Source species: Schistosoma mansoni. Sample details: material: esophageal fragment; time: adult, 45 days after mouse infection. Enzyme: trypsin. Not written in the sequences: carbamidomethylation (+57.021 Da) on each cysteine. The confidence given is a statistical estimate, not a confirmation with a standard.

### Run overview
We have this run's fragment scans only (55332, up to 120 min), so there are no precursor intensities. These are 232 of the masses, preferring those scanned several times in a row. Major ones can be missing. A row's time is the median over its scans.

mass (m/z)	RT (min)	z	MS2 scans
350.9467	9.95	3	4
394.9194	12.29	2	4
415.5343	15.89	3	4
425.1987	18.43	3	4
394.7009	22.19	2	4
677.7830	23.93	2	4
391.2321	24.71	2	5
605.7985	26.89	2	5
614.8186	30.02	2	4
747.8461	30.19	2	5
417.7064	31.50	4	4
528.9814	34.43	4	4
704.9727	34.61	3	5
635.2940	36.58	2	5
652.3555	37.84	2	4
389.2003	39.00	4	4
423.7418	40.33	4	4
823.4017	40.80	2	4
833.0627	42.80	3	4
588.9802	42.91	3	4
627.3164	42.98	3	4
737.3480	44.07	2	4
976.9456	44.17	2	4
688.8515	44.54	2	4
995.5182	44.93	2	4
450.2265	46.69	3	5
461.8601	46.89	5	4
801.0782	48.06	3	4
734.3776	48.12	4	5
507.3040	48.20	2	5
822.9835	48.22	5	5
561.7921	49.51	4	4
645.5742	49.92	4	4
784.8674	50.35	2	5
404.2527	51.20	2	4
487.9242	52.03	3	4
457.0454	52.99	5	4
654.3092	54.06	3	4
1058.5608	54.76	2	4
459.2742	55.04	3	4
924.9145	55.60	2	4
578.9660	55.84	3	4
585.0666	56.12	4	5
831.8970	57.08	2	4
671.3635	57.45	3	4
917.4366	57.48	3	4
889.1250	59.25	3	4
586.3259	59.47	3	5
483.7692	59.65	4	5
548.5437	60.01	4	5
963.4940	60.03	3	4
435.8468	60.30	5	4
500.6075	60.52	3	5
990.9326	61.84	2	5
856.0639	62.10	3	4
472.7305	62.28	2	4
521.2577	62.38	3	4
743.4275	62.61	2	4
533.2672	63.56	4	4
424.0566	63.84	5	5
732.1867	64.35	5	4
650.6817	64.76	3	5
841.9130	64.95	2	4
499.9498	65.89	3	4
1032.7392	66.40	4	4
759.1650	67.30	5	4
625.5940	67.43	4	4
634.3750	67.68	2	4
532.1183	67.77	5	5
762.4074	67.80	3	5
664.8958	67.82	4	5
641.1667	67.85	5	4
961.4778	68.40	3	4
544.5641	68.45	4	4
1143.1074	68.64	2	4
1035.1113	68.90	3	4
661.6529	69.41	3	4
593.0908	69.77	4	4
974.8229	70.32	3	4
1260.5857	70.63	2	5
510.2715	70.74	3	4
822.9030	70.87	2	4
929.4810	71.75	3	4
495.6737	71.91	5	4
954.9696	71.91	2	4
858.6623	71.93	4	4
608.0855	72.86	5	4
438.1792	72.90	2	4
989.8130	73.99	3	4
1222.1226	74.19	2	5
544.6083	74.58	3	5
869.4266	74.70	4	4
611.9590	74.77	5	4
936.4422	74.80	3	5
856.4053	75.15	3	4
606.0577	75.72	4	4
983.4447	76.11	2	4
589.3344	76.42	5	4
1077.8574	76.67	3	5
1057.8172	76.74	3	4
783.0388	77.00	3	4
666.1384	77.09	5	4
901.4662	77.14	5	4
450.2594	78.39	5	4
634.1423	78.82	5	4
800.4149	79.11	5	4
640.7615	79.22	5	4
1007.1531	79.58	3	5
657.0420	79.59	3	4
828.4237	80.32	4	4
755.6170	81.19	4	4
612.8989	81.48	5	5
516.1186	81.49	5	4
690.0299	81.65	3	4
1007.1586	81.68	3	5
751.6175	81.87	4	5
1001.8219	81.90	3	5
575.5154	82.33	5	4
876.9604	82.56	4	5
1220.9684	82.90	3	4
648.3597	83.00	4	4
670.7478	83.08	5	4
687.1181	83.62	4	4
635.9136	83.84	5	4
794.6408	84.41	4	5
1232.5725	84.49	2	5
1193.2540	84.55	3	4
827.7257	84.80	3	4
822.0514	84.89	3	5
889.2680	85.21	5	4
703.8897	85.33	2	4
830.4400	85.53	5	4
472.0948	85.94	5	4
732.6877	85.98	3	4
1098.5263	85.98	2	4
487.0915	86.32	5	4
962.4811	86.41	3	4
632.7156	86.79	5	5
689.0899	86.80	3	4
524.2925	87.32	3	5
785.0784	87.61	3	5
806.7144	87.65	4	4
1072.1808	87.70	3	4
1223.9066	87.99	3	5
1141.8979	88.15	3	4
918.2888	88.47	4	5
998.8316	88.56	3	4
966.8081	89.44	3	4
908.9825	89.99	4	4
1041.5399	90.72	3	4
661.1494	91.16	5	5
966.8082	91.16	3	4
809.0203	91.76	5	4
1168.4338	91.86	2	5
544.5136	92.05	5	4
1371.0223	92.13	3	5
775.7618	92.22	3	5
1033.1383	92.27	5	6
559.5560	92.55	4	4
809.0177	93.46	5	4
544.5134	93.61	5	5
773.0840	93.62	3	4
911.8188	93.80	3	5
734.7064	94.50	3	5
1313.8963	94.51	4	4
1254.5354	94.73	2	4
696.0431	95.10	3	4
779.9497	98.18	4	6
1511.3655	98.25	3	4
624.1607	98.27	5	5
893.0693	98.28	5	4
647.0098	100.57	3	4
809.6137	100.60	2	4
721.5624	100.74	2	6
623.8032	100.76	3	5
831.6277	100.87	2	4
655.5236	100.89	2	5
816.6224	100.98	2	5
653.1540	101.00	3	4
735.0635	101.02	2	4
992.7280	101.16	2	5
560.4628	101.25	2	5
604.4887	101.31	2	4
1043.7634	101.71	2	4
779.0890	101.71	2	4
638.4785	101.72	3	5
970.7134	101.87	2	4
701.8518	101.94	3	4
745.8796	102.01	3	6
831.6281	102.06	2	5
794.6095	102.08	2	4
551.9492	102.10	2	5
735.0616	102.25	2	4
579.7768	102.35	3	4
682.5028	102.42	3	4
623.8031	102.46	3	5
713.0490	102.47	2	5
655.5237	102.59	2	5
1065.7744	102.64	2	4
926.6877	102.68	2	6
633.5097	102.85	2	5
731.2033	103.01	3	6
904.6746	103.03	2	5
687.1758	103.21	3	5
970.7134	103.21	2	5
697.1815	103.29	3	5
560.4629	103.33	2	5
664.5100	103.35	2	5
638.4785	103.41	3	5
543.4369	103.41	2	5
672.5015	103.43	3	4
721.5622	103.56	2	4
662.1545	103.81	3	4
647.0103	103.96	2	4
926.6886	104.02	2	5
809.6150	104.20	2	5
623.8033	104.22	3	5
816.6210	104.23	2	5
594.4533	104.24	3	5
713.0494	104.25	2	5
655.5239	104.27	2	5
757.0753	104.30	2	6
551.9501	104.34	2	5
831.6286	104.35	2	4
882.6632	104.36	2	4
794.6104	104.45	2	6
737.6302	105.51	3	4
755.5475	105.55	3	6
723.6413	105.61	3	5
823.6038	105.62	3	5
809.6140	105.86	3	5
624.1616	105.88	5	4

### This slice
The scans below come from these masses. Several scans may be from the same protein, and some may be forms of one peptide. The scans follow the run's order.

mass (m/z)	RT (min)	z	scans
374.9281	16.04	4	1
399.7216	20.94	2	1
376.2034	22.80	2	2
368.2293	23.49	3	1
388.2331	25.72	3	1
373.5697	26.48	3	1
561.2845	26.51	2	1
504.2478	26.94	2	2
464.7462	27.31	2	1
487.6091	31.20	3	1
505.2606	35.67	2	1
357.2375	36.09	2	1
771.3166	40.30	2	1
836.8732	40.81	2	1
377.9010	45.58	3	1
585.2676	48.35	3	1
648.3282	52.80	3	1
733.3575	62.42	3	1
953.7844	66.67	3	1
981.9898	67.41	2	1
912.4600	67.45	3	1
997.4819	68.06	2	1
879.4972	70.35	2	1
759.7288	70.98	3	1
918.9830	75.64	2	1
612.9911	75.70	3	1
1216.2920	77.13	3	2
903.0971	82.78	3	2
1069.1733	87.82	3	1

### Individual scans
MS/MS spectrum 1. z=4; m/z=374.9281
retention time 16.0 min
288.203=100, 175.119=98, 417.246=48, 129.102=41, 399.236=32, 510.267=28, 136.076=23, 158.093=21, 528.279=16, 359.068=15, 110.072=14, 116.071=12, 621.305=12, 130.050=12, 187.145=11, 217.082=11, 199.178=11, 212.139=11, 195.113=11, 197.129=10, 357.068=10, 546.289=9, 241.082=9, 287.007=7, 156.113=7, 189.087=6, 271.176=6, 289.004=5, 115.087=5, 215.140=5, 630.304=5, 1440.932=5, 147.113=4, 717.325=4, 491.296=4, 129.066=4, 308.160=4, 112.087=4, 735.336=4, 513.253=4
Peak assignments:
112.087 → imm(R-NH3)
158.093 → y1-NH3+
175.119 → y1+
189.087 → int. DT-CO
212.139 → b2-CH4SO+
217.082 → int. DT
271.176 → y2-NH3+
288.203 → y2+
399.236 → y3-H2O+
417.246 → y3+
528.279 → y4-H2O+
546.289 → y4+
717.325 → b6-H2O+
735.336 → b6+
Hits:
1. KM[Oxidation]KDTDSEEEIR: highly likely

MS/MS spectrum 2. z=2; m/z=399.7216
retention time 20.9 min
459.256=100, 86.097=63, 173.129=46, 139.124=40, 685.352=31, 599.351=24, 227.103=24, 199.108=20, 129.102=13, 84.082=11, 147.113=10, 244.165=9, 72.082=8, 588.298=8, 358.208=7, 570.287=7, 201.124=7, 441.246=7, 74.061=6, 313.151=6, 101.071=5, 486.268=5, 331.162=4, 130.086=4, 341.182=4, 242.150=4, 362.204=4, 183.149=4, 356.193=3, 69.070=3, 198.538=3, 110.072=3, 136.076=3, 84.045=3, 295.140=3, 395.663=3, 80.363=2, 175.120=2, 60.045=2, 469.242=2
Peak assignments:
60.045 → imm(S)
84.045 → imm(E-H2O)
84.082 → imm(K-NH3)
86.097 → imm(L/I)
129.102 → y1-H2O+
130.086 → y1-NH3+
147.113 → y1+
183.149 → a2+
199.108 → int. PE-CO
201.124 → y2-NH3+
227.103 → int. PE
313.151 → int. PGSA
362.204 → y4+
441.246 → y5-H2O+
459.256 → y5+
570.287 → y6-H2O+
588.298 → y6+
685.352 → y7+
Hits:
1. IPEPGSAK: almost certain

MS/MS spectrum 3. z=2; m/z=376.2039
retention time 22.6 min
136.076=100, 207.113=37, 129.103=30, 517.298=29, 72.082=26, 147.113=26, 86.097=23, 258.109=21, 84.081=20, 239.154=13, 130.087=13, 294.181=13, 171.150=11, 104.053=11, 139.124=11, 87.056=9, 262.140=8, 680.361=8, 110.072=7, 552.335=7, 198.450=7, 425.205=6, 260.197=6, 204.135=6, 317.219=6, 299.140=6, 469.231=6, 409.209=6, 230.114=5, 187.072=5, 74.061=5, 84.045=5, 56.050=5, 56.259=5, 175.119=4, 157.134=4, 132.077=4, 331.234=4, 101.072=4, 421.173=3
Peak assignments:
84.045 → imm(E-H2O)
84.081 → imm(K-NH3)
86.097 → imm(L/I)
129.103 → y1-H2O+
130.087 → y1-NH3+
136.076 → imm(Y)
147.113 → y1+
187.072 → int. GE
207.113 → a2+
258.109 → int. GEA
260.197 → y2+
331.234 → y3+
421.173 → b4+
517.298 → y5+
680.361 → y6+
Hits:
1. AYGEAIK: almost certain

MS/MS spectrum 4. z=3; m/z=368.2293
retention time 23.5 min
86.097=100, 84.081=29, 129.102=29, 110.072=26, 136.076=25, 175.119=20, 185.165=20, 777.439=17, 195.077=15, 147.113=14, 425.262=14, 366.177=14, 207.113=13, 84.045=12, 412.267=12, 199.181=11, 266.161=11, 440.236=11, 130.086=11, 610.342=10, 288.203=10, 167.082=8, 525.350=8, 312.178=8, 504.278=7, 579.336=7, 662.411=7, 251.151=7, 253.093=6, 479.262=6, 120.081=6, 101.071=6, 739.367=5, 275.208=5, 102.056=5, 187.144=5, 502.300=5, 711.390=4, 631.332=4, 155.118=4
Peak assignments:
84.081 → imm(K-NH3)
86.097 → imm(L/I)
110.072 → imm(H)
129.102 → y1-H2O+
130.086 → y1-NH3+
147.113 → y1+
185.165 → a2+
251.151 → int. HI
253.093 → int. DH
266.161 → int. HK
275.208 → y2+
366.177 → int. IDH
412.267 → y3+
479.262 → int. LIDH
525.350 → y4+
662.411 → y5+
777.439 → y6+
Hits:
1. VLIDHIHKK: almost certain

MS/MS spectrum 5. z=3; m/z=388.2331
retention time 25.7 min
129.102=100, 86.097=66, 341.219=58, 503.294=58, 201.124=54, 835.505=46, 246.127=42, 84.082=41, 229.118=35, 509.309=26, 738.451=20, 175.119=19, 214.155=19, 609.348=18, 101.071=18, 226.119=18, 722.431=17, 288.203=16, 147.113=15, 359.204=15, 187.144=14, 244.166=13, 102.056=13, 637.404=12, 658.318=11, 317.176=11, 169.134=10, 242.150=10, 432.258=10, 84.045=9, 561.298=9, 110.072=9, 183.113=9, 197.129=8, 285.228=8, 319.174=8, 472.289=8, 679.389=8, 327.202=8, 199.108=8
Peak assignments:
84.045 → imm(E-H2O)
84.082 → imm(K-NH3)
102.056 → imm(E)
129.102 → y1-H2O+
147.113 → y1+
201.124 → a2+
229.118 → b2+
244.166 → y2+
327.202 → int. PTK
341.219 → y3+
509.309 → y5+
637.404 → y6+
738.451 → y7+
835.505 → y8+
Hits:
1. VEVPTKPAPPK: almost certain

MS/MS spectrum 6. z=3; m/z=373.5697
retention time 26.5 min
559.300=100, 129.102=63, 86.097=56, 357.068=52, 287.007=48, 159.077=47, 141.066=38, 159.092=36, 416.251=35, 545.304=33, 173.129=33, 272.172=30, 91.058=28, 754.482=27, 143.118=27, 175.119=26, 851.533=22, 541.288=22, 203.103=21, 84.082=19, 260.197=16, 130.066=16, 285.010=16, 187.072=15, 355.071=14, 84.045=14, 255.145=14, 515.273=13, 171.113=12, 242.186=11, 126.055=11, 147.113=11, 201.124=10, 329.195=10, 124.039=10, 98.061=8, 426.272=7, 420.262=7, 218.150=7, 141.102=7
Peak assignments:
84.082 → imm(K-NH3)
86.097 → imm(L/I)
129.102 → y1-H2O+
143.118 → a2+
147.113 → y1+
171.113 → b2+
201.124 → y2-NH3+
218.150 → y2+
416.251 → y4+
420.262 → int. PPPK
426.272 → y8++
754.482 → y7+
851.533 → y8+
Hits:
1. VAPPPKIPTAK: almost certain

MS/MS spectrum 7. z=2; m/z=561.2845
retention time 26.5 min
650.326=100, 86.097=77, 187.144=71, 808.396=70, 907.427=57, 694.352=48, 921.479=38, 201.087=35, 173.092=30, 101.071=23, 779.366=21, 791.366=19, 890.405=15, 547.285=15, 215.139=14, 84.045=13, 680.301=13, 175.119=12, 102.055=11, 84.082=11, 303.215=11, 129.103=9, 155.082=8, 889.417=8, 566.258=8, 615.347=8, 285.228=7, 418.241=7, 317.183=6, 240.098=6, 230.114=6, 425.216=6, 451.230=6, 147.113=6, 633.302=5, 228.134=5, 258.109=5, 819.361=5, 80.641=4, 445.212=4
Peak assignments:
84.045 → imm(E-H2O)
86.097 → imm(L/I)
101.071 → imm(Q)
102.055 → imm(E)
175.119 → y1+
187.144 → a2+
215.139 → b2+
230.114 → int. QE-CO
240.098 → int. QE-H2O
258.109 → int. QE
425.216 → y3+
445.212 → y7-H2O++
633.302 → y5-NH3+
650.326 → y5+
779.366 → y6+
889.417 → y7-H2O+
890.405 → y7-NH3+
907.427 → y7+
Hits:
1. TIQEPQSYR: almost certain

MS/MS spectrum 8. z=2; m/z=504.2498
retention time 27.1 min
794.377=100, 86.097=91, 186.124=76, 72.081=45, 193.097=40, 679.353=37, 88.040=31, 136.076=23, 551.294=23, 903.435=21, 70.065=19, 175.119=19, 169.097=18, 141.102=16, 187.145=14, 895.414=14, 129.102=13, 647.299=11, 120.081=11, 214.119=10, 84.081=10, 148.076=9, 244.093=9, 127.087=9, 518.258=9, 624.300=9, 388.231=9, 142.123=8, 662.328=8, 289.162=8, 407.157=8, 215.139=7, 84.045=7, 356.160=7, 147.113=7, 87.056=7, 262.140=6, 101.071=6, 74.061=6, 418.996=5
Peak assignments:
72.081 → imm(V)
84.045 → imm(Q-NH3)
87.056 → a1+
88.040 → imm(D)
101.071 → imm(Q)
136.076 → imm(Y)
175.119 → y1+
186.124 → a2+
214.119 → b2+
244.093 → int. DQ
289.162 → y2+
388.231 → y3+
407.157 → int. DQY
551.294 → y4+
662.328 → y5-NH3+
679.353 → y5+
794.377 → y6+
Hits:
1. NVDQYVNR: almost certain

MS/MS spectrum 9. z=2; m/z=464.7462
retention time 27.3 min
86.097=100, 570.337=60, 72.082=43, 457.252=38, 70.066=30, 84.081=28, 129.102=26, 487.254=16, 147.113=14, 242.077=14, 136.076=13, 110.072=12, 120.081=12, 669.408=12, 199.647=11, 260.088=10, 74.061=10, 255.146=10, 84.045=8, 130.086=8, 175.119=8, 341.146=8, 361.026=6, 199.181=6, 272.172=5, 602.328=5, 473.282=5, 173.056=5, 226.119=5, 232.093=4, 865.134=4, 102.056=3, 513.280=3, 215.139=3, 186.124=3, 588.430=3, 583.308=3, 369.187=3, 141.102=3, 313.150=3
Peak assignments:
70.066 → imm(P)
72.082 → imm(V)
86.097 → imm(L/I)
173.056 → b2+
175.119 → y1+
232.093 → a3+
242.077 → b3-H2O+
255.146 → y2-NH3+
260.088 → b3+
272.172 → y2+
341.146 → b4-H2O+
369.187 → y3-NH3+
457.252 → y4+
570.337 → y5+
669.408 → y6+
Hits:
1. DGSVLANPR: almost certain

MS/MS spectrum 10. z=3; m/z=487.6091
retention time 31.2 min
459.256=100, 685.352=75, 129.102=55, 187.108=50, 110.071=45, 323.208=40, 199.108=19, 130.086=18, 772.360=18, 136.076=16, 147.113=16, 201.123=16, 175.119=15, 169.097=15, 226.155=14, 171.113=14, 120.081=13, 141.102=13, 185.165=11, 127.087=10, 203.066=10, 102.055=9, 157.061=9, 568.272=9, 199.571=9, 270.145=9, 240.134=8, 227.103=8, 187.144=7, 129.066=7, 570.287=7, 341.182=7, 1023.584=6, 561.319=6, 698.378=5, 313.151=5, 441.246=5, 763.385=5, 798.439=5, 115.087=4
Relative to scan 2, this peptide measures about 662.38 Da heavier. The peaks in common include scan 2's y1+, y5+ and y7+.
Peak assignments:
102.055 → imm(E)
129.102 → y1-H2O+
130.086 → y1-NH3+
141.102 → int. PA-CO
147.113 → y1+
169.097 → int. PA
171.113 → a2+
199.108 → b2+
201.123 → y2-NH3+
226.155 → int. PK
227.103 → int. PE
240.134 → int. PAA
270.145 → b3+
313.151 → int. PGSA
323.208 → int. PPK
341.182 → b4+
441.246 → y5-H2O+
459.256 → y5+
570.287 → y6-H2O+
685.352 → y7+
798.439 → y8+
1023.584 → y10+
Hits:
1. TPAAPPKIPEPGSAK: almost certain

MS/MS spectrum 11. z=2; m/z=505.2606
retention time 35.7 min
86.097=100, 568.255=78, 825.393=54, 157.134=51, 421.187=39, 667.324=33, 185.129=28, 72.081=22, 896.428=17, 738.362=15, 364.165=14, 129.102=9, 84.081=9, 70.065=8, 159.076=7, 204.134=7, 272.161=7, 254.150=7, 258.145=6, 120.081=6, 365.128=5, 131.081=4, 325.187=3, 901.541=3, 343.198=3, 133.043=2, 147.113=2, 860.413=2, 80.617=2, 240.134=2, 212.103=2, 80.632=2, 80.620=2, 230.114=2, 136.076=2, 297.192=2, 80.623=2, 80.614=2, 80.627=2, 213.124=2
Peak assignments:
72.081 → imm(V)
84.081 → imm(K-NH3)
86.097 → imm(L/I)
120.081 → imm(F)
129.102 → y1-H2O+
131.081 → int. AS-CO
133.043 → imm(C(cam))
147.113 → y1+
157.134 → a2+
159.076 → int. AS
185.129 → b2+
204.134 → y2+
212.103 → int. ASA-H2O
230.114 → int. ASA
240.134 → int. SAV-H2O
254.150 → b3-H2O+
258.145 → int. SAV
272.161 → b3+
325.187 → b4-H2O+
343.198 → b4+
364.165 → y3+
365.128 → int. FGC
421.187 → y4+
568.255 → y5+
667.324 → y6+
738.362 → y7+
825.393 → y8+
896.428 → y9+
Hits:
1. LASAVFGCGK: almost certain

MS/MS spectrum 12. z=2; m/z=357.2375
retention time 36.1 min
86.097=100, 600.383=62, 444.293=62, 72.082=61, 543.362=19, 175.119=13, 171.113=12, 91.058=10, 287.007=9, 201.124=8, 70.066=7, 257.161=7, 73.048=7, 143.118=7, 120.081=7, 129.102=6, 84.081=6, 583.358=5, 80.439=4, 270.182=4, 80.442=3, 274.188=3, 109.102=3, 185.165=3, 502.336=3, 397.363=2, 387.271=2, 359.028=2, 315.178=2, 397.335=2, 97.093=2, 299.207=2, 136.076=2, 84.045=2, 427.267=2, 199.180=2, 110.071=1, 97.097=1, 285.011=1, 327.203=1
Peak assignments:
72.082 → imm(V)
86.097 → imm(L/I)
143.118 → a2+
171.113 → b2+
175.119 → y1+
257.161 → y2-NH3+
270.182 → b3+
274.188 → y2+
299.207 → a4+
327.203 → b4+
387.271 → y3+
427.267 → y4-NH3+
444.293 → y4+
543.362 → y5+
583.358 → y6-NH3+
600.383 → y6+
Hits:
1. LGVGIVR: almost certain

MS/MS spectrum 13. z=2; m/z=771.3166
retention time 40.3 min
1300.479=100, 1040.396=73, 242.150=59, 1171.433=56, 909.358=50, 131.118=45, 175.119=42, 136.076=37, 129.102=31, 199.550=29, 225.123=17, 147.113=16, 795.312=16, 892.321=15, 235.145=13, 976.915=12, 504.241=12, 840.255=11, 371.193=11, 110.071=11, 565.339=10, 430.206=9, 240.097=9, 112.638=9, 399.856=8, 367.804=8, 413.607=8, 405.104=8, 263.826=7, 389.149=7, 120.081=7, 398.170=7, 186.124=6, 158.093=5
Peak assignments:
158.093 → y1-NH3+
175.119 → y1+
225.123 → b2-NH3+
242.150 → b2+
371.193 → b3+
389.149 → int. QEM
504.241 → y4+
795.312 → y6+
892.321 → y7-NH3+
909.358 → y7+
1040.396 → y8+
1171.433 → y9+
1300.479 → y10+
Hits:
1. LQEMMNCMAEER: almost certain

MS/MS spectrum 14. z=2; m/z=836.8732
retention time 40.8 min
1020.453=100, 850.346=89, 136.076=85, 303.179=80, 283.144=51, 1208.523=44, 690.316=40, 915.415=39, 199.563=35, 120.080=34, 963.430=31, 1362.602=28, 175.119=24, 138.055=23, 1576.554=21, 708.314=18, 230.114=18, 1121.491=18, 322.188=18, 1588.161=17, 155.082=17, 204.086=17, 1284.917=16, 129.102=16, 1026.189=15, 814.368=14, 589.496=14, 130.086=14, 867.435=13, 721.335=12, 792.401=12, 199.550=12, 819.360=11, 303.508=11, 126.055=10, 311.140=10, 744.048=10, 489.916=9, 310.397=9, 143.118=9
Peak assignments:
120.080 → imm(F)
136.076 → imm(Y)
155.082 → int. GP
175.119 → y1+
283.144 → a2+
303.179 → y2+
311.140 → b2+
690.316 → y6+
850.346 → y7+
963.430 → y8+
1020.453 → y9+
1121.491 → y10+
1208.523 → y11+
1362.602 → y13+
Hits:
1. YFGPSTGLCASNDQR: almost certain

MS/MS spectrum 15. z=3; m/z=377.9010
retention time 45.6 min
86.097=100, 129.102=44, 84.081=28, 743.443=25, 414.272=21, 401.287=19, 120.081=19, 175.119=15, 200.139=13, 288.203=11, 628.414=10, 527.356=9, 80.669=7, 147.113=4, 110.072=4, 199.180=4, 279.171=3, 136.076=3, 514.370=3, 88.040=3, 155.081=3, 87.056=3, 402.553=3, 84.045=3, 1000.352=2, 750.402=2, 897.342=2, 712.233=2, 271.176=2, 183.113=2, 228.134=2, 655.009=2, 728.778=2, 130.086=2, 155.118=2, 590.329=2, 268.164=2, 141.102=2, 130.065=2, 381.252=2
Peak assignments:
84.081 → imm(K-NH3)
86.097 → imm(L/I)
87.056 → imm(N)
88.040 → imm(D)
120.081 → imm(F)
175.119 → y1+
200.139 → int. NL-CO
228.134 → int. NL
271.176 → y2-NH3+
288.203 → y2+
401.287 → y3+
514.370 → y4+
628.414 → y5+
743.443 → y6+
Hits:
1. LFKDNLIIR: almost certain

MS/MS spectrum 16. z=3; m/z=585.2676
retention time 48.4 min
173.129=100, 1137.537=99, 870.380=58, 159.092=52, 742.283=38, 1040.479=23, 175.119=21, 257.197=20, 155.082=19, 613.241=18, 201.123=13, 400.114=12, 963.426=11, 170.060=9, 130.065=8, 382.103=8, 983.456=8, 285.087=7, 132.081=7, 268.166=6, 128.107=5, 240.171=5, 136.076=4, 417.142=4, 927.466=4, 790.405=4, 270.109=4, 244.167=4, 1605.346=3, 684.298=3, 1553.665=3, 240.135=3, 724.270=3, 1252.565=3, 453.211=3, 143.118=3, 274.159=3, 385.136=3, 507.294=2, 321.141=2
Peak assignments:
136.076 → imm(Y)
155.082 → int. PG
159.092 → imm(W)
173.129 → a2+
175.119 → y1+
201.123 → b2+
268.166 → int. PGI
270.109 → int. DPG
385.136 → int. DDPG
417.142 → int. WDD
453.211 → y3+
613.241 → y4+
684.298 → y11++
724.270 → y5-H2O+
742.283 → y5+
870.380 → y6+
983.456 → y7+
1040.479 → y8+
1137.537 → y9+
1252.565 → y10+
1553.665 → y12+
Hits:
1. SLWDDPGIKECYDR: almost certain

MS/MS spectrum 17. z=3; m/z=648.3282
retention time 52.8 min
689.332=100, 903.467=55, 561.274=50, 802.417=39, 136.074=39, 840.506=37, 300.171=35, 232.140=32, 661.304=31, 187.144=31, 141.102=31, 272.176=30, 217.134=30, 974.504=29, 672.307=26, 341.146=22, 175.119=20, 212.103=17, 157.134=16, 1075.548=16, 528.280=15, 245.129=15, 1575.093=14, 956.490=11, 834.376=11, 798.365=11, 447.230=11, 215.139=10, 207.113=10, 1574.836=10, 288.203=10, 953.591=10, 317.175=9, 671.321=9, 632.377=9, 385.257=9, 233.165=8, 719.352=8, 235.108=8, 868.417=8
Peak assignments:
175.119 → y1+
187.144 → int. TI-CO
212.103 → int. PN
215.139 → int. TI
272.176 → a2+
300.171 → b2+
341.146 → int. PNE
385.257 → a3+
447.230 → y4+
528.280 → b4+
561.274 → y5+
671.321 → y6-H2O+
672.307 → y6-NH3+
689.332 → y6+
802.417 → y7+
868.417 → b7+
903.467 → y8+
956.490 → y9-H2O+
974.504 → y9+
1075.548 → y10+
Hits:
1. IWLDPNETATIQNANSR: almost certain

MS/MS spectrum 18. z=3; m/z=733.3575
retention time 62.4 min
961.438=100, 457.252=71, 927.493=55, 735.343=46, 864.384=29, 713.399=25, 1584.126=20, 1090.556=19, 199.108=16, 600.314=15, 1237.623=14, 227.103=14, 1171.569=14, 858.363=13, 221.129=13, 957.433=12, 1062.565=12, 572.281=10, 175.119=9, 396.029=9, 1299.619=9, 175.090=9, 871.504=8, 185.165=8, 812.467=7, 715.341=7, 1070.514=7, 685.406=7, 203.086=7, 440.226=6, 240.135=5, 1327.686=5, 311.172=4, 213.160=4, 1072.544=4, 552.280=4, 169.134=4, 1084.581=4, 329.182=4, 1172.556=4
Peak assignments:
175.119 → y1+
185.165 → a2+
199.108 → int. PE-CO
213.160 → b2+
227.103 → int. PE
440.226 → y4-NH3+
457.252 → y4+
572.281 → y5+
600.314 → b5+
685.406 → a6+
713.399 → b6+
735.343 → y6+
812.467 → b7+
864.384 → y7+
927.493 → b8+
961.438 → y8+
1062.565 → a9+
1072.544 → b9-H2O+
1090.556 → b9+
1237.623 → b10+
Hits:
1. VLYSHLVDYFPEYDGPQR: almost certain

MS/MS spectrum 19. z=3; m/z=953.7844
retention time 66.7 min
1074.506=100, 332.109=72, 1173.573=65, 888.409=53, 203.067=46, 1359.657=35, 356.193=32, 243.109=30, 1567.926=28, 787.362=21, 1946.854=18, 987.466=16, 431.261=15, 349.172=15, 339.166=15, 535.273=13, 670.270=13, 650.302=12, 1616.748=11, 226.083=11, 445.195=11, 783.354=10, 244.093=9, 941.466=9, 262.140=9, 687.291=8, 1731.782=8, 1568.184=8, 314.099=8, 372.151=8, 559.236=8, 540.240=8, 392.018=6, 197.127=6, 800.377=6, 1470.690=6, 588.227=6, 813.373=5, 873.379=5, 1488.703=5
Peak assignments:
203.067 → b2+
226.083 → int. EN-H2O
243.109 → int. NQ
244.093 → int. EN
262.140 → y2+
314.099 → b3-H2O+
332.109 → b3+
349.172 → y3+
356.193 → int. INQ
372.151 → int. NEQ
445.195 → b4+
535.273 → y5+
559.236 → b5+
650.302 → y6+
670.270 → b6-NH3+
687.291 → b6+
783.354 → b7-NH3+
787.362 → y7+
800.377 → b7+
888.409 → y8+
987.466 → y9+
1074.506 → y10+
1173.573 → y11+
1359.657 → y12+
1470.690 → y13-NH3+
1616.748 → y14+
1946.854 → y17+
Hits:
1. SDEINQLISENEQWVSVTHDSVSKD: almost certain

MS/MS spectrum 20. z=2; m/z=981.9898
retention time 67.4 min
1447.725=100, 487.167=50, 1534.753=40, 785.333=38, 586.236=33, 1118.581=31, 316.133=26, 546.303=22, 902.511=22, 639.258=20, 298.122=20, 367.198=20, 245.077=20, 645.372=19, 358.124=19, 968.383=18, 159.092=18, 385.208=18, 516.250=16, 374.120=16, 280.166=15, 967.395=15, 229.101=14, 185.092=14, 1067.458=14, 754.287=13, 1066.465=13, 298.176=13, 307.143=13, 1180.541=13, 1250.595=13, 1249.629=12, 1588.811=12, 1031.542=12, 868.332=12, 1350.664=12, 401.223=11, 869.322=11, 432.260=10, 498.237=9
Peak assignments:
159.092 → imm(W)
185.092 → int. PS
229.101 → b2+
280.166 → int. PSL-H2O
298.122 → b3-H2O+
298.176 → int. PSL
316.133 → b3+
385.208 → int. PSLS
432.260 → y3+
498.237 → b5-H2O+
516.250 → b5+
546.303 → y4+
645.372 → y5+
902.511 → y8+
1031.542 → y9+
1118.581 → y10+
1249.629 → y11+
1350.664 → y12+
1447.725 → y13+
1534.753 → y14+
Hits:
1. MPSLSPTMSEGSIVNWVK: almost certain

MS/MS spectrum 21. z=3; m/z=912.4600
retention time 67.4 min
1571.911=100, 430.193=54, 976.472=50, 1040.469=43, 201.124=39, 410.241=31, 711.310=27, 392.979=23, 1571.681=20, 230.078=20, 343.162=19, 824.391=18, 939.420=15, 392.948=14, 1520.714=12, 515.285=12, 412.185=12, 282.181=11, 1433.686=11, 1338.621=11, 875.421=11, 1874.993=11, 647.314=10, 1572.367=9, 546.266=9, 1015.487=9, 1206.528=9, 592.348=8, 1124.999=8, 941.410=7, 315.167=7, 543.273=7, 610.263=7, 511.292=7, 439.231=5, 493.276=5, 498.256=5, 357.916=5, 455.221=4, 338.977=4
Peak assignments:
201.124 → b2+
282.181 → int. IPA
315.167 → b3+
343.162 → int. IND
410.241 → int. PAIQ
412.185 → b4-H2O+
430.193 → b4+
511.292 → int. PAIQT
515.285 → a5+
543.273 → b5+
546.266 → y5-CH4SO+
610.263 → y5+
647.314 → y6-CH4SO+
711.310 → y6+
824.391 → y7+
875.421 → y8-CH4SO+
939.420 → y8+
976.472 → y9-CH4SO+
1040.469 → y9+
1338.621 → y12+
Hits:
1. SINDIPAIQTVSSAANLTDITSSNM[Oxidation]R: highly likely

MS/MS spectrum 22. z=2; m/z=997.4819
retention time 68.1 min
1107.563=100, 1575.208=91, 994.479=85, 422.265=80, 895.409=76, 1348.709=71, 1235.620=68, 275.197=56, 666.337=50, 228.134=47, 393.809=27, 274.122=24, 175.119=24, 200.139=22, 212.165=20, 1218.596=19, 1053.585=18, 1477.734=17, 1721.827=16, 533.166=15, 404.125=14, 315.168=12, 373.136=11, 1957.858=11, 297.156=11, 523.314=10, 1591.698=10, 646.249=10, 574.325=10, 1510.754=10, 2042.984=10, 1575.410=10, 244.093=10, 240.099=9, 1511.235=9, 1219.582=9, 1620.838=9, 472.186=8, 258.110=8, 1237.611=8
Peak assignments:
175.119 → y1+
244.093 → int. NE
274.122 → b2+
373.136 → int. NEE
404.125 → int. CNE
533.166 → int. CNEE
646.249 → b5+
666.337 → y5+
895.409 → y7+
994.479 → y8+
1107.563 → y9+
1218.596 → y10-NH3+
1235.620 → y10+
1348.709 → y11+
1477.734 → y12+
Hits:
1. ICNEELQLVNDFCLAR: almost certain

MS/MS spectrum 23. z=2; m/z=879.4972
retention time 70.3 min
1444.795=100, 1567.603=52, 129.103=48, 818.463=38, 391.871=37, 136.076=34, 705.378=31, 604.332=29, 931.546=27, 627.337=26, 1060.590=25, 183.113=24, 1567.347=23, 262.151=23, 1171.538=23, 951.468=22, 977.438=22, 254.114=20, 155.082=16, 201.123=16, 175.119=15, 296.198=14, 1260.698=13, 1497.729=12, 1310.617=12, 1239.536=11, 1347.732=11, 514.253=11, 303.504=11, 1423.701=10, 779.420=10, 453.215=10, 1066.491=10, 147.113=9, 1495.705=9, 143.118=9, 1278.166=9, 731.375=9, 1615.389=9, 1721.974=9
Peak assignments:
129.103 → y1-H2O+
147.113 → y1+
183.113 → b2-H2O+
201.123 → b2+
296.198 → b3-H2O+
514.253 → int. PSSLE
604.332 → y6+
627.337 → int. PSSLEI
705.378 → y7+
818.463 → y8+
931.546 → y9+
1060.590 → y10+
1260.698 → y12+
1347.732 → y13+
1444.795 → y14+
Hits:
1. VTIPSSLEILTGATDIK: almost certain

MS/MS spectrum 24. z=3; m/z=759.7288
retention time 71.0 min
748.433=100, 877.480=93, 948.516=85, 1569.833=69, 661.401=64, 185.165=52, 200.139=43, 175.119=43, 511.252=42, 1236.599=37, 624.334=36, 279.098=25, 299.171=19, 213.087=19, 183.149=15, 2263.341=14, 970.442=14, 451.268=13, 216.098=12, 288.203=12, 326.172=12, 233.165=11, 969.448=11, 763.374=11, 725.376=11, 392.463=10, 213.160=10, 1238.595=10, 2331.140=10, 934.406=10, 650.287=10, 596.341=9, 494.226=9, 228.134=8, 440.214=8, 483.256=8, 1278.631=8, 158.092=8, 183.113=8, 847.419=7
Peak assignments:
158.092 → y1-NH3+
175.119 → y1+
185.165 → a2+
200.139 → int. LN-CO
213.087 → int. PD
213.160 → b2+
216.098 → int. SQ
228.134 → int. LN
279.098 → int. YD
288.203 → y2+
299.171 → int. LNA
326.172 → int. PDL
440.214 → int. PDLN
451.268 → y3+
511.252 → int. PDLNA
624.334 → int. PDLNAI
661.401 → y5+
748.433 → y6+
877.480 → y7+
948.516 → y8+
1278.631 → y11+
Hits:
1. LVPDLNAIYDSQAESPIYLR: highly likely

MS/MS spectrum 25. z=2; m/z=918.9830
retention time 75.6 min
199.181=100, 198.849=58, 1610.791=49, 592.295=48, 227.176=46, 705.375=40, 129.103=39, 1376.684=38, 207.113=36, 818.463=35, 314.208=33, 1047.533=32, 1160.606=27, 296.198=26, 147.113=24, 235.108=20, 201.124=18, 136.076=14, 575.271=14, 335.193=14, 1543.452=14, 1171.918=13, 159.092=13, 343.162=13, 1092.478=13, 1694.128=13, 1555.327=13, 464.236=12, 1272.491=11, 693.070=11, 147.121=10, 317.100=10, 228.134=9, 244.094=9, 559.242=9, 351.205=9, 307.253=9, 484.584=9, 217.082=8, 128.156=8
Peak assignments:
129.103 → y1-H2O+
147.113 → y1+
199.181 → a2+
201.124 → int. IS
207.113 → int. SF-CO
217.082 → int. SE
227.176 → b2+
228.134 → int. LN
235.108 → int. SF
296.198 → b3-H2O+
314.208 → b3+
335.193 → y3+
343.162 → int. LND
464.236 → y4+
575.271 → y5-NH3+
592.295 → y5+
705.375 → y6+
818.463 → y7+
1047.533 → y9+
1376.684 → y12+
1610.791 → y14+
Hits:
1. IISFSELNDIIQETSK: almost certain

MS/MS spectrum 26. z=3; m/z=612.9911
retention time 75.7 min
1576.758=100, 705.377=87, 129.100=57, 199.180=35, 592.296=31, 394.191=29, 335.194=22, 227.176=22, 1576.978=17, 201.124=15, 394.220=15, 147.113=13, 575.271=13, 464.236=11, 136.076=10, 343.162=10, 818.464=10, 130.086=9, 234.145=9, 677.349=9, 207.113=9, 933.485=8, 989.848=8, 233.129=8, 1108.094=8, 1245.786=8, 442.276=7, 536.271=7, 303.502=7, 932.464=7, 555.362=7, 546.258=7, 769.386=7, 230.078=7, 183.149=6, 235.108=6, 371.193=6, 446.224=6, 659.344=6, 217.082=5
Same neutral mass as scan 25, at another charge and at about the same time. Shared peaks include that scan's b2+, y1+, y3+, y4+, y5+, y6+ and y7+.
Peak assignments:
130.086 → y1-NH3+
147.113 → y1+
199.180 → a2+
201.124 → int. IS
207.113 → int. SF-CO
217.082 → int. SE
227.176 → b2+
230.078 → int. ND
234.145 → y2+
235.108 → int. SF
335.194 → y3+
343.162 → int. LND
371.193 → int. IQE
446.224 → y4-H2O+
464.236 → y4+
575.271 → y5-NH3+
592.296 → y5+
659.344 → b6-H2O+
677.349 → b6+
705.377 → y6+
818.464 → y7+
933.485 → y8+
Hits:
1. IISFSELNDIIQETSK: almost certain

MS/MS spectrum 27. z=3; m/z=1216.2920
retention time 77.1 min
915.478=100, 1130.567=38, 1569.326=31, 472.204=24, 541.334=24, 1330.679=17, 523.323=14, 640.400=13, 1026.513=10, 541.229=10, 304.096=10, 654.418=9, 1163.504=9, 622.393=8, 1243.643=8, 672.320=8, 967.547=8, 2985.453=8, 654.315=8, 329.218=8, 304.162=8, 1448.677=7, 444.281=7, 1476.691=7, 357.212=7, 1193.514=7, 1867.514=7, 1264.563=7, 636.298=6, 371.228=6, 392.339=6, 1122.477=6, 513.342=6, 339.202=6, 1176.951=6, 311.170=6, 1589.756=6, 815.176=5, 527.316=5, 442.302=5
Peak assignments:
329.218 → a4+
339.202 → b4-H2O+
357.212 → b4+
371.228 → int. GSLI
444.281 → y4+
472.204 → int. PSTAD
513.342 → a6+
523.323 → b6-H2O+
541.334 → b6+
622.393 → b7-H2O+
640.400 → b7+
915.478 → y9+
1026.513 → y10-NH3+
1130.567 → y11+
1243.643 → y12+
1330.679 → y13+
Hits:
1. VGSLIAVLATPDEHWQEVAASAASLSQPSTADSIPK: about even

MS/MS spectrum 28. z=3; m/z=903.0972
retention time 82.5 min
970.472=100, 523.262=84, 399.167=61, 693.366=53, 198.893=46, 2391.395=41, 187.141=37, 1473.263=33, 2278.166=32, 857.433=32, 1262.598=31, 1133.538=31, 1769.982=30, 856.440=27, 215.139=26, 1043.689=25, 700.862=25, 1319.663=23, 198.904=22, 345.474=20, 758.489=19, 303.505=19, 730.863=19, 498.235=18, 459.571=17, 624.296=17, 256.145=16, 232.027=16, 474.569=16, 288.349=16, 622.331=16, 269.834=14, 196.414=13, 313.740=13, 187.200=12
Peak assignments:
187.141 → a2+
215.139 → b2+
399.167 → int. PWD
498.235 → int. PWDV
523.262 → y4+
622.331 → y5+
693.366 → y6+
856.440 → y7+
970.472 → y8+
1133.538 → y9+
Hits:
1. TLEPWDVEYALEQYNYAVNYAR: highly likely

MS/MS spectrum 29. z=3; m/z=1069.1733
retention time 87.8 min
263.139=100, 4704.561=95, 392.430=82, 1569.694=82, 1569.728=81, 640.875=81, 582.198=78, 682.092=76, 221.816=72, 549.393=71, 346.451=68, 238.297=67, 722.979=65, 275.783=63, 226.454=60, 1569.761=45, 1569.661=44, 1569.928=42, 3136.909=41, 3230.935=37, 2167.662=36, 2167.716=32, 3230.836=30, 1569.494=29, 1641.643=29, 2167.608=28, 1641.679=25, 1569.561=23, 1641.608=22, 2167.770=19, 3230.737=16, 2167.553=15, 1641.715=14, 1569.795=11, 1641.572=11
Peak assignments: none
Hits: unassigned

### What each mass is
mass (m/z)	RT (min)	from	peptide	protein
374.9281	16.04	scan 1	KM[Oxidation]KDTDSEEEIR	Calmodulin 2 (E9LZR8)
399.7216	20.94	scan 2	IPEPGSAK	Ribosomal protein L19 (A0A5K4FF17)
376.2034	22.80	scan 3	AYGEAIK	Guanine nucleotide-binding protein subunit alpha (G4V734)
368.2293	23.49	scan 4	VLIDHIHKK	Ribosomal protein L19 (A0A5K4FF17)
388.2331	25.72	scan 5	VEVPTKPAPPK	Ribosomal protein L19 (A0A5K4FF17)
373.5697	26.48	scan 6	VAPPPKIPTAK	Ribosomal protein L19 (A0A5K4FF17)
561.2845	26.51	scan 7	TIQEPQSYR	Dihydrolipoamide acetyltransferase component of pyruvate dehydrogenase complex (A0A3Q0KH03)
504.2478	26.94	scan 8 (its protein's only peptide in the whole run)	NVDQYVNR	Protein YIF1 (A0A3Q0KDC4) (rests on one peptide)
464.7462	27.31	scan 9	DGSVLANPR	N(6)-L-threonylcarbamoyladenine synthase (G4V968)
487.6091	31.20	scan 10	TPAAPPKIPEPGSAK	Ribosomal protein L19 (A0A5K4FF17)
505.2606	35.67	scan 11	LASAVFGCGK	Ribosomal protein L19 (A0A5K4FF17)
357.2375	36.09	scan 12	LGVGIVR	N(6)-L-threonylcarbamoyladenine synthase (G4V968)
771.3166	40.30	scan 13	LQEMMNCMAEER	N(6)-L-threonylcarbamoyladenine synthase (G4V968)
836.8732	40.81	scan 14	YFGPSTGLCASNDQR	Subfamily M3A non-peptidase homologue (M03 family) (A0A3Q0KT12)
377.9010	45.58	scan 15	LFKDNLIIR	Ribosomal protein L19 (A0A5K4FF17)
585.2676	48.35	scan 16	SLWDDPGIKECYDR	Guanine nucleotide-binding protein subunit alpha (G4V734)
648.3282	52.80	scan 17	IWLDPNETATIQNANSR	Ribosomal protein L19 (A0A5K4FF17)
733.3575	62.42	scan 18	VLYSHLVDYFPEYDGPQR	Guanine nucleotide-binding protein subunit alpha (G4V734)
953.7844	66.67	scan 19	SDEINQLISENEQWVSVTHDSVSKD	Pcd6 interacting protein-related (A0A3Q0KIV8)
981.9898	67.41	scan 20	MPSLSPTMSEGSIVNWVK	Dihydrolipoamide acetyltransferase component of pyruvate dehydrogenase complex (A0A3Q0KH03)
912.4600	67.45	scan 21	SINDIPAIQTVSSAANLTDITSSNM[Oxidation]R	Dihydrolipoamide acetyltransferase component of pyruvate dehydrogenase complex (A0A3Q0KH03)
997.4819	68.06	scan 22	ICNEELQLVNDFCLAR	Pcd6 interacting protein-related (A0A3Q0KIV8)
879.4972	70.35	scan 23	VTIPSSLEILTGATDIK	Subfamily M3A non-peptidase homologue (M03 family) (A0A3Q0KT12)
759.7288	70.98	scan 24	LVPDLNAIYDSQAESPIYLR	Dihydrolipoamide acetyltransferase component of pyruvate dehydrogenase complex (A0A3Q0KH03)
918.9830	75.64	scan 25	IISFSELNDIIQETSK	Subfamily M3A non-peptidase homologue (M03 family) (A0A3Q0KT12)
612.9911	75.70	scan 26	IISFSELNDIIQETSK	Subfamily M3A non-peptidase homologue (M03 family) (A0A3Q0KT12)
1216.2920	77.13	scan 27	VGSLIAVLATPDEHWQEVAASAASLSQPSTADSIPK (uncertain)	Dihydrolipoamide acetyltransferase component of pyruvate dehydrogenase complex (A0A3Q0KH03), if the peptide is right
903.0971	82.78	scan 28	TLEPWDVEYALEQYNYAVNYAR	Subfamily M3A non-peptidase homologue (M03 family) (A0A3Q0KT12)
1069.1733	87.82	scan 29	not assigned	-

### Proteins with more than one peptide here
- Scans 2, 4, 5, 6, 10, 11, 15 and 17: 8 peptides of Ribosomal protein L19 (A0A5K4FF17). These scans cover residues 11-20, 23-39, 45-53, 138-146, 239-249 and 254-279 of its 289 residues.
- Scans 3, 16 and 18: 3 peptides of Guanine nucleotide-binding protein subunit alpha (G4V734). These scans cover residues 102-108, 128-141 and 277-294 of its 353 residues.
- Scans 7, 20, 21 and 24: 4 peptides of Dihydrolipoamide acetyltransferase component of pyruvate dehydrogenase complex (A0A3Q0KH03). These scans cover residues 31-48, 136-144, 199-224 and 283-302 of its 483 residues. Scan 27 may belong here too.
- Scans 9, 12 and 13: 3 peptides of N(6)-L-threonylcarbamoyladenine synthase (G4V968). These scans cover residues 15-30 and 270-281 of its 337 residues.
- Scans 14, 23, 25, 26 and 28: 4 peptides of Subfamily M3A non-peptidase homologue (M03 family) (A0A3Q0KT12). These scans cover residues 202-217, 274-290, 358-372 and 448-469 of its 844 residues.
- Scans 19 and 22: 2 peptides of Pcd6 interacting protein-related (A0A3Q0KIV8). These scans cover residues 657-697 of its 697 residues.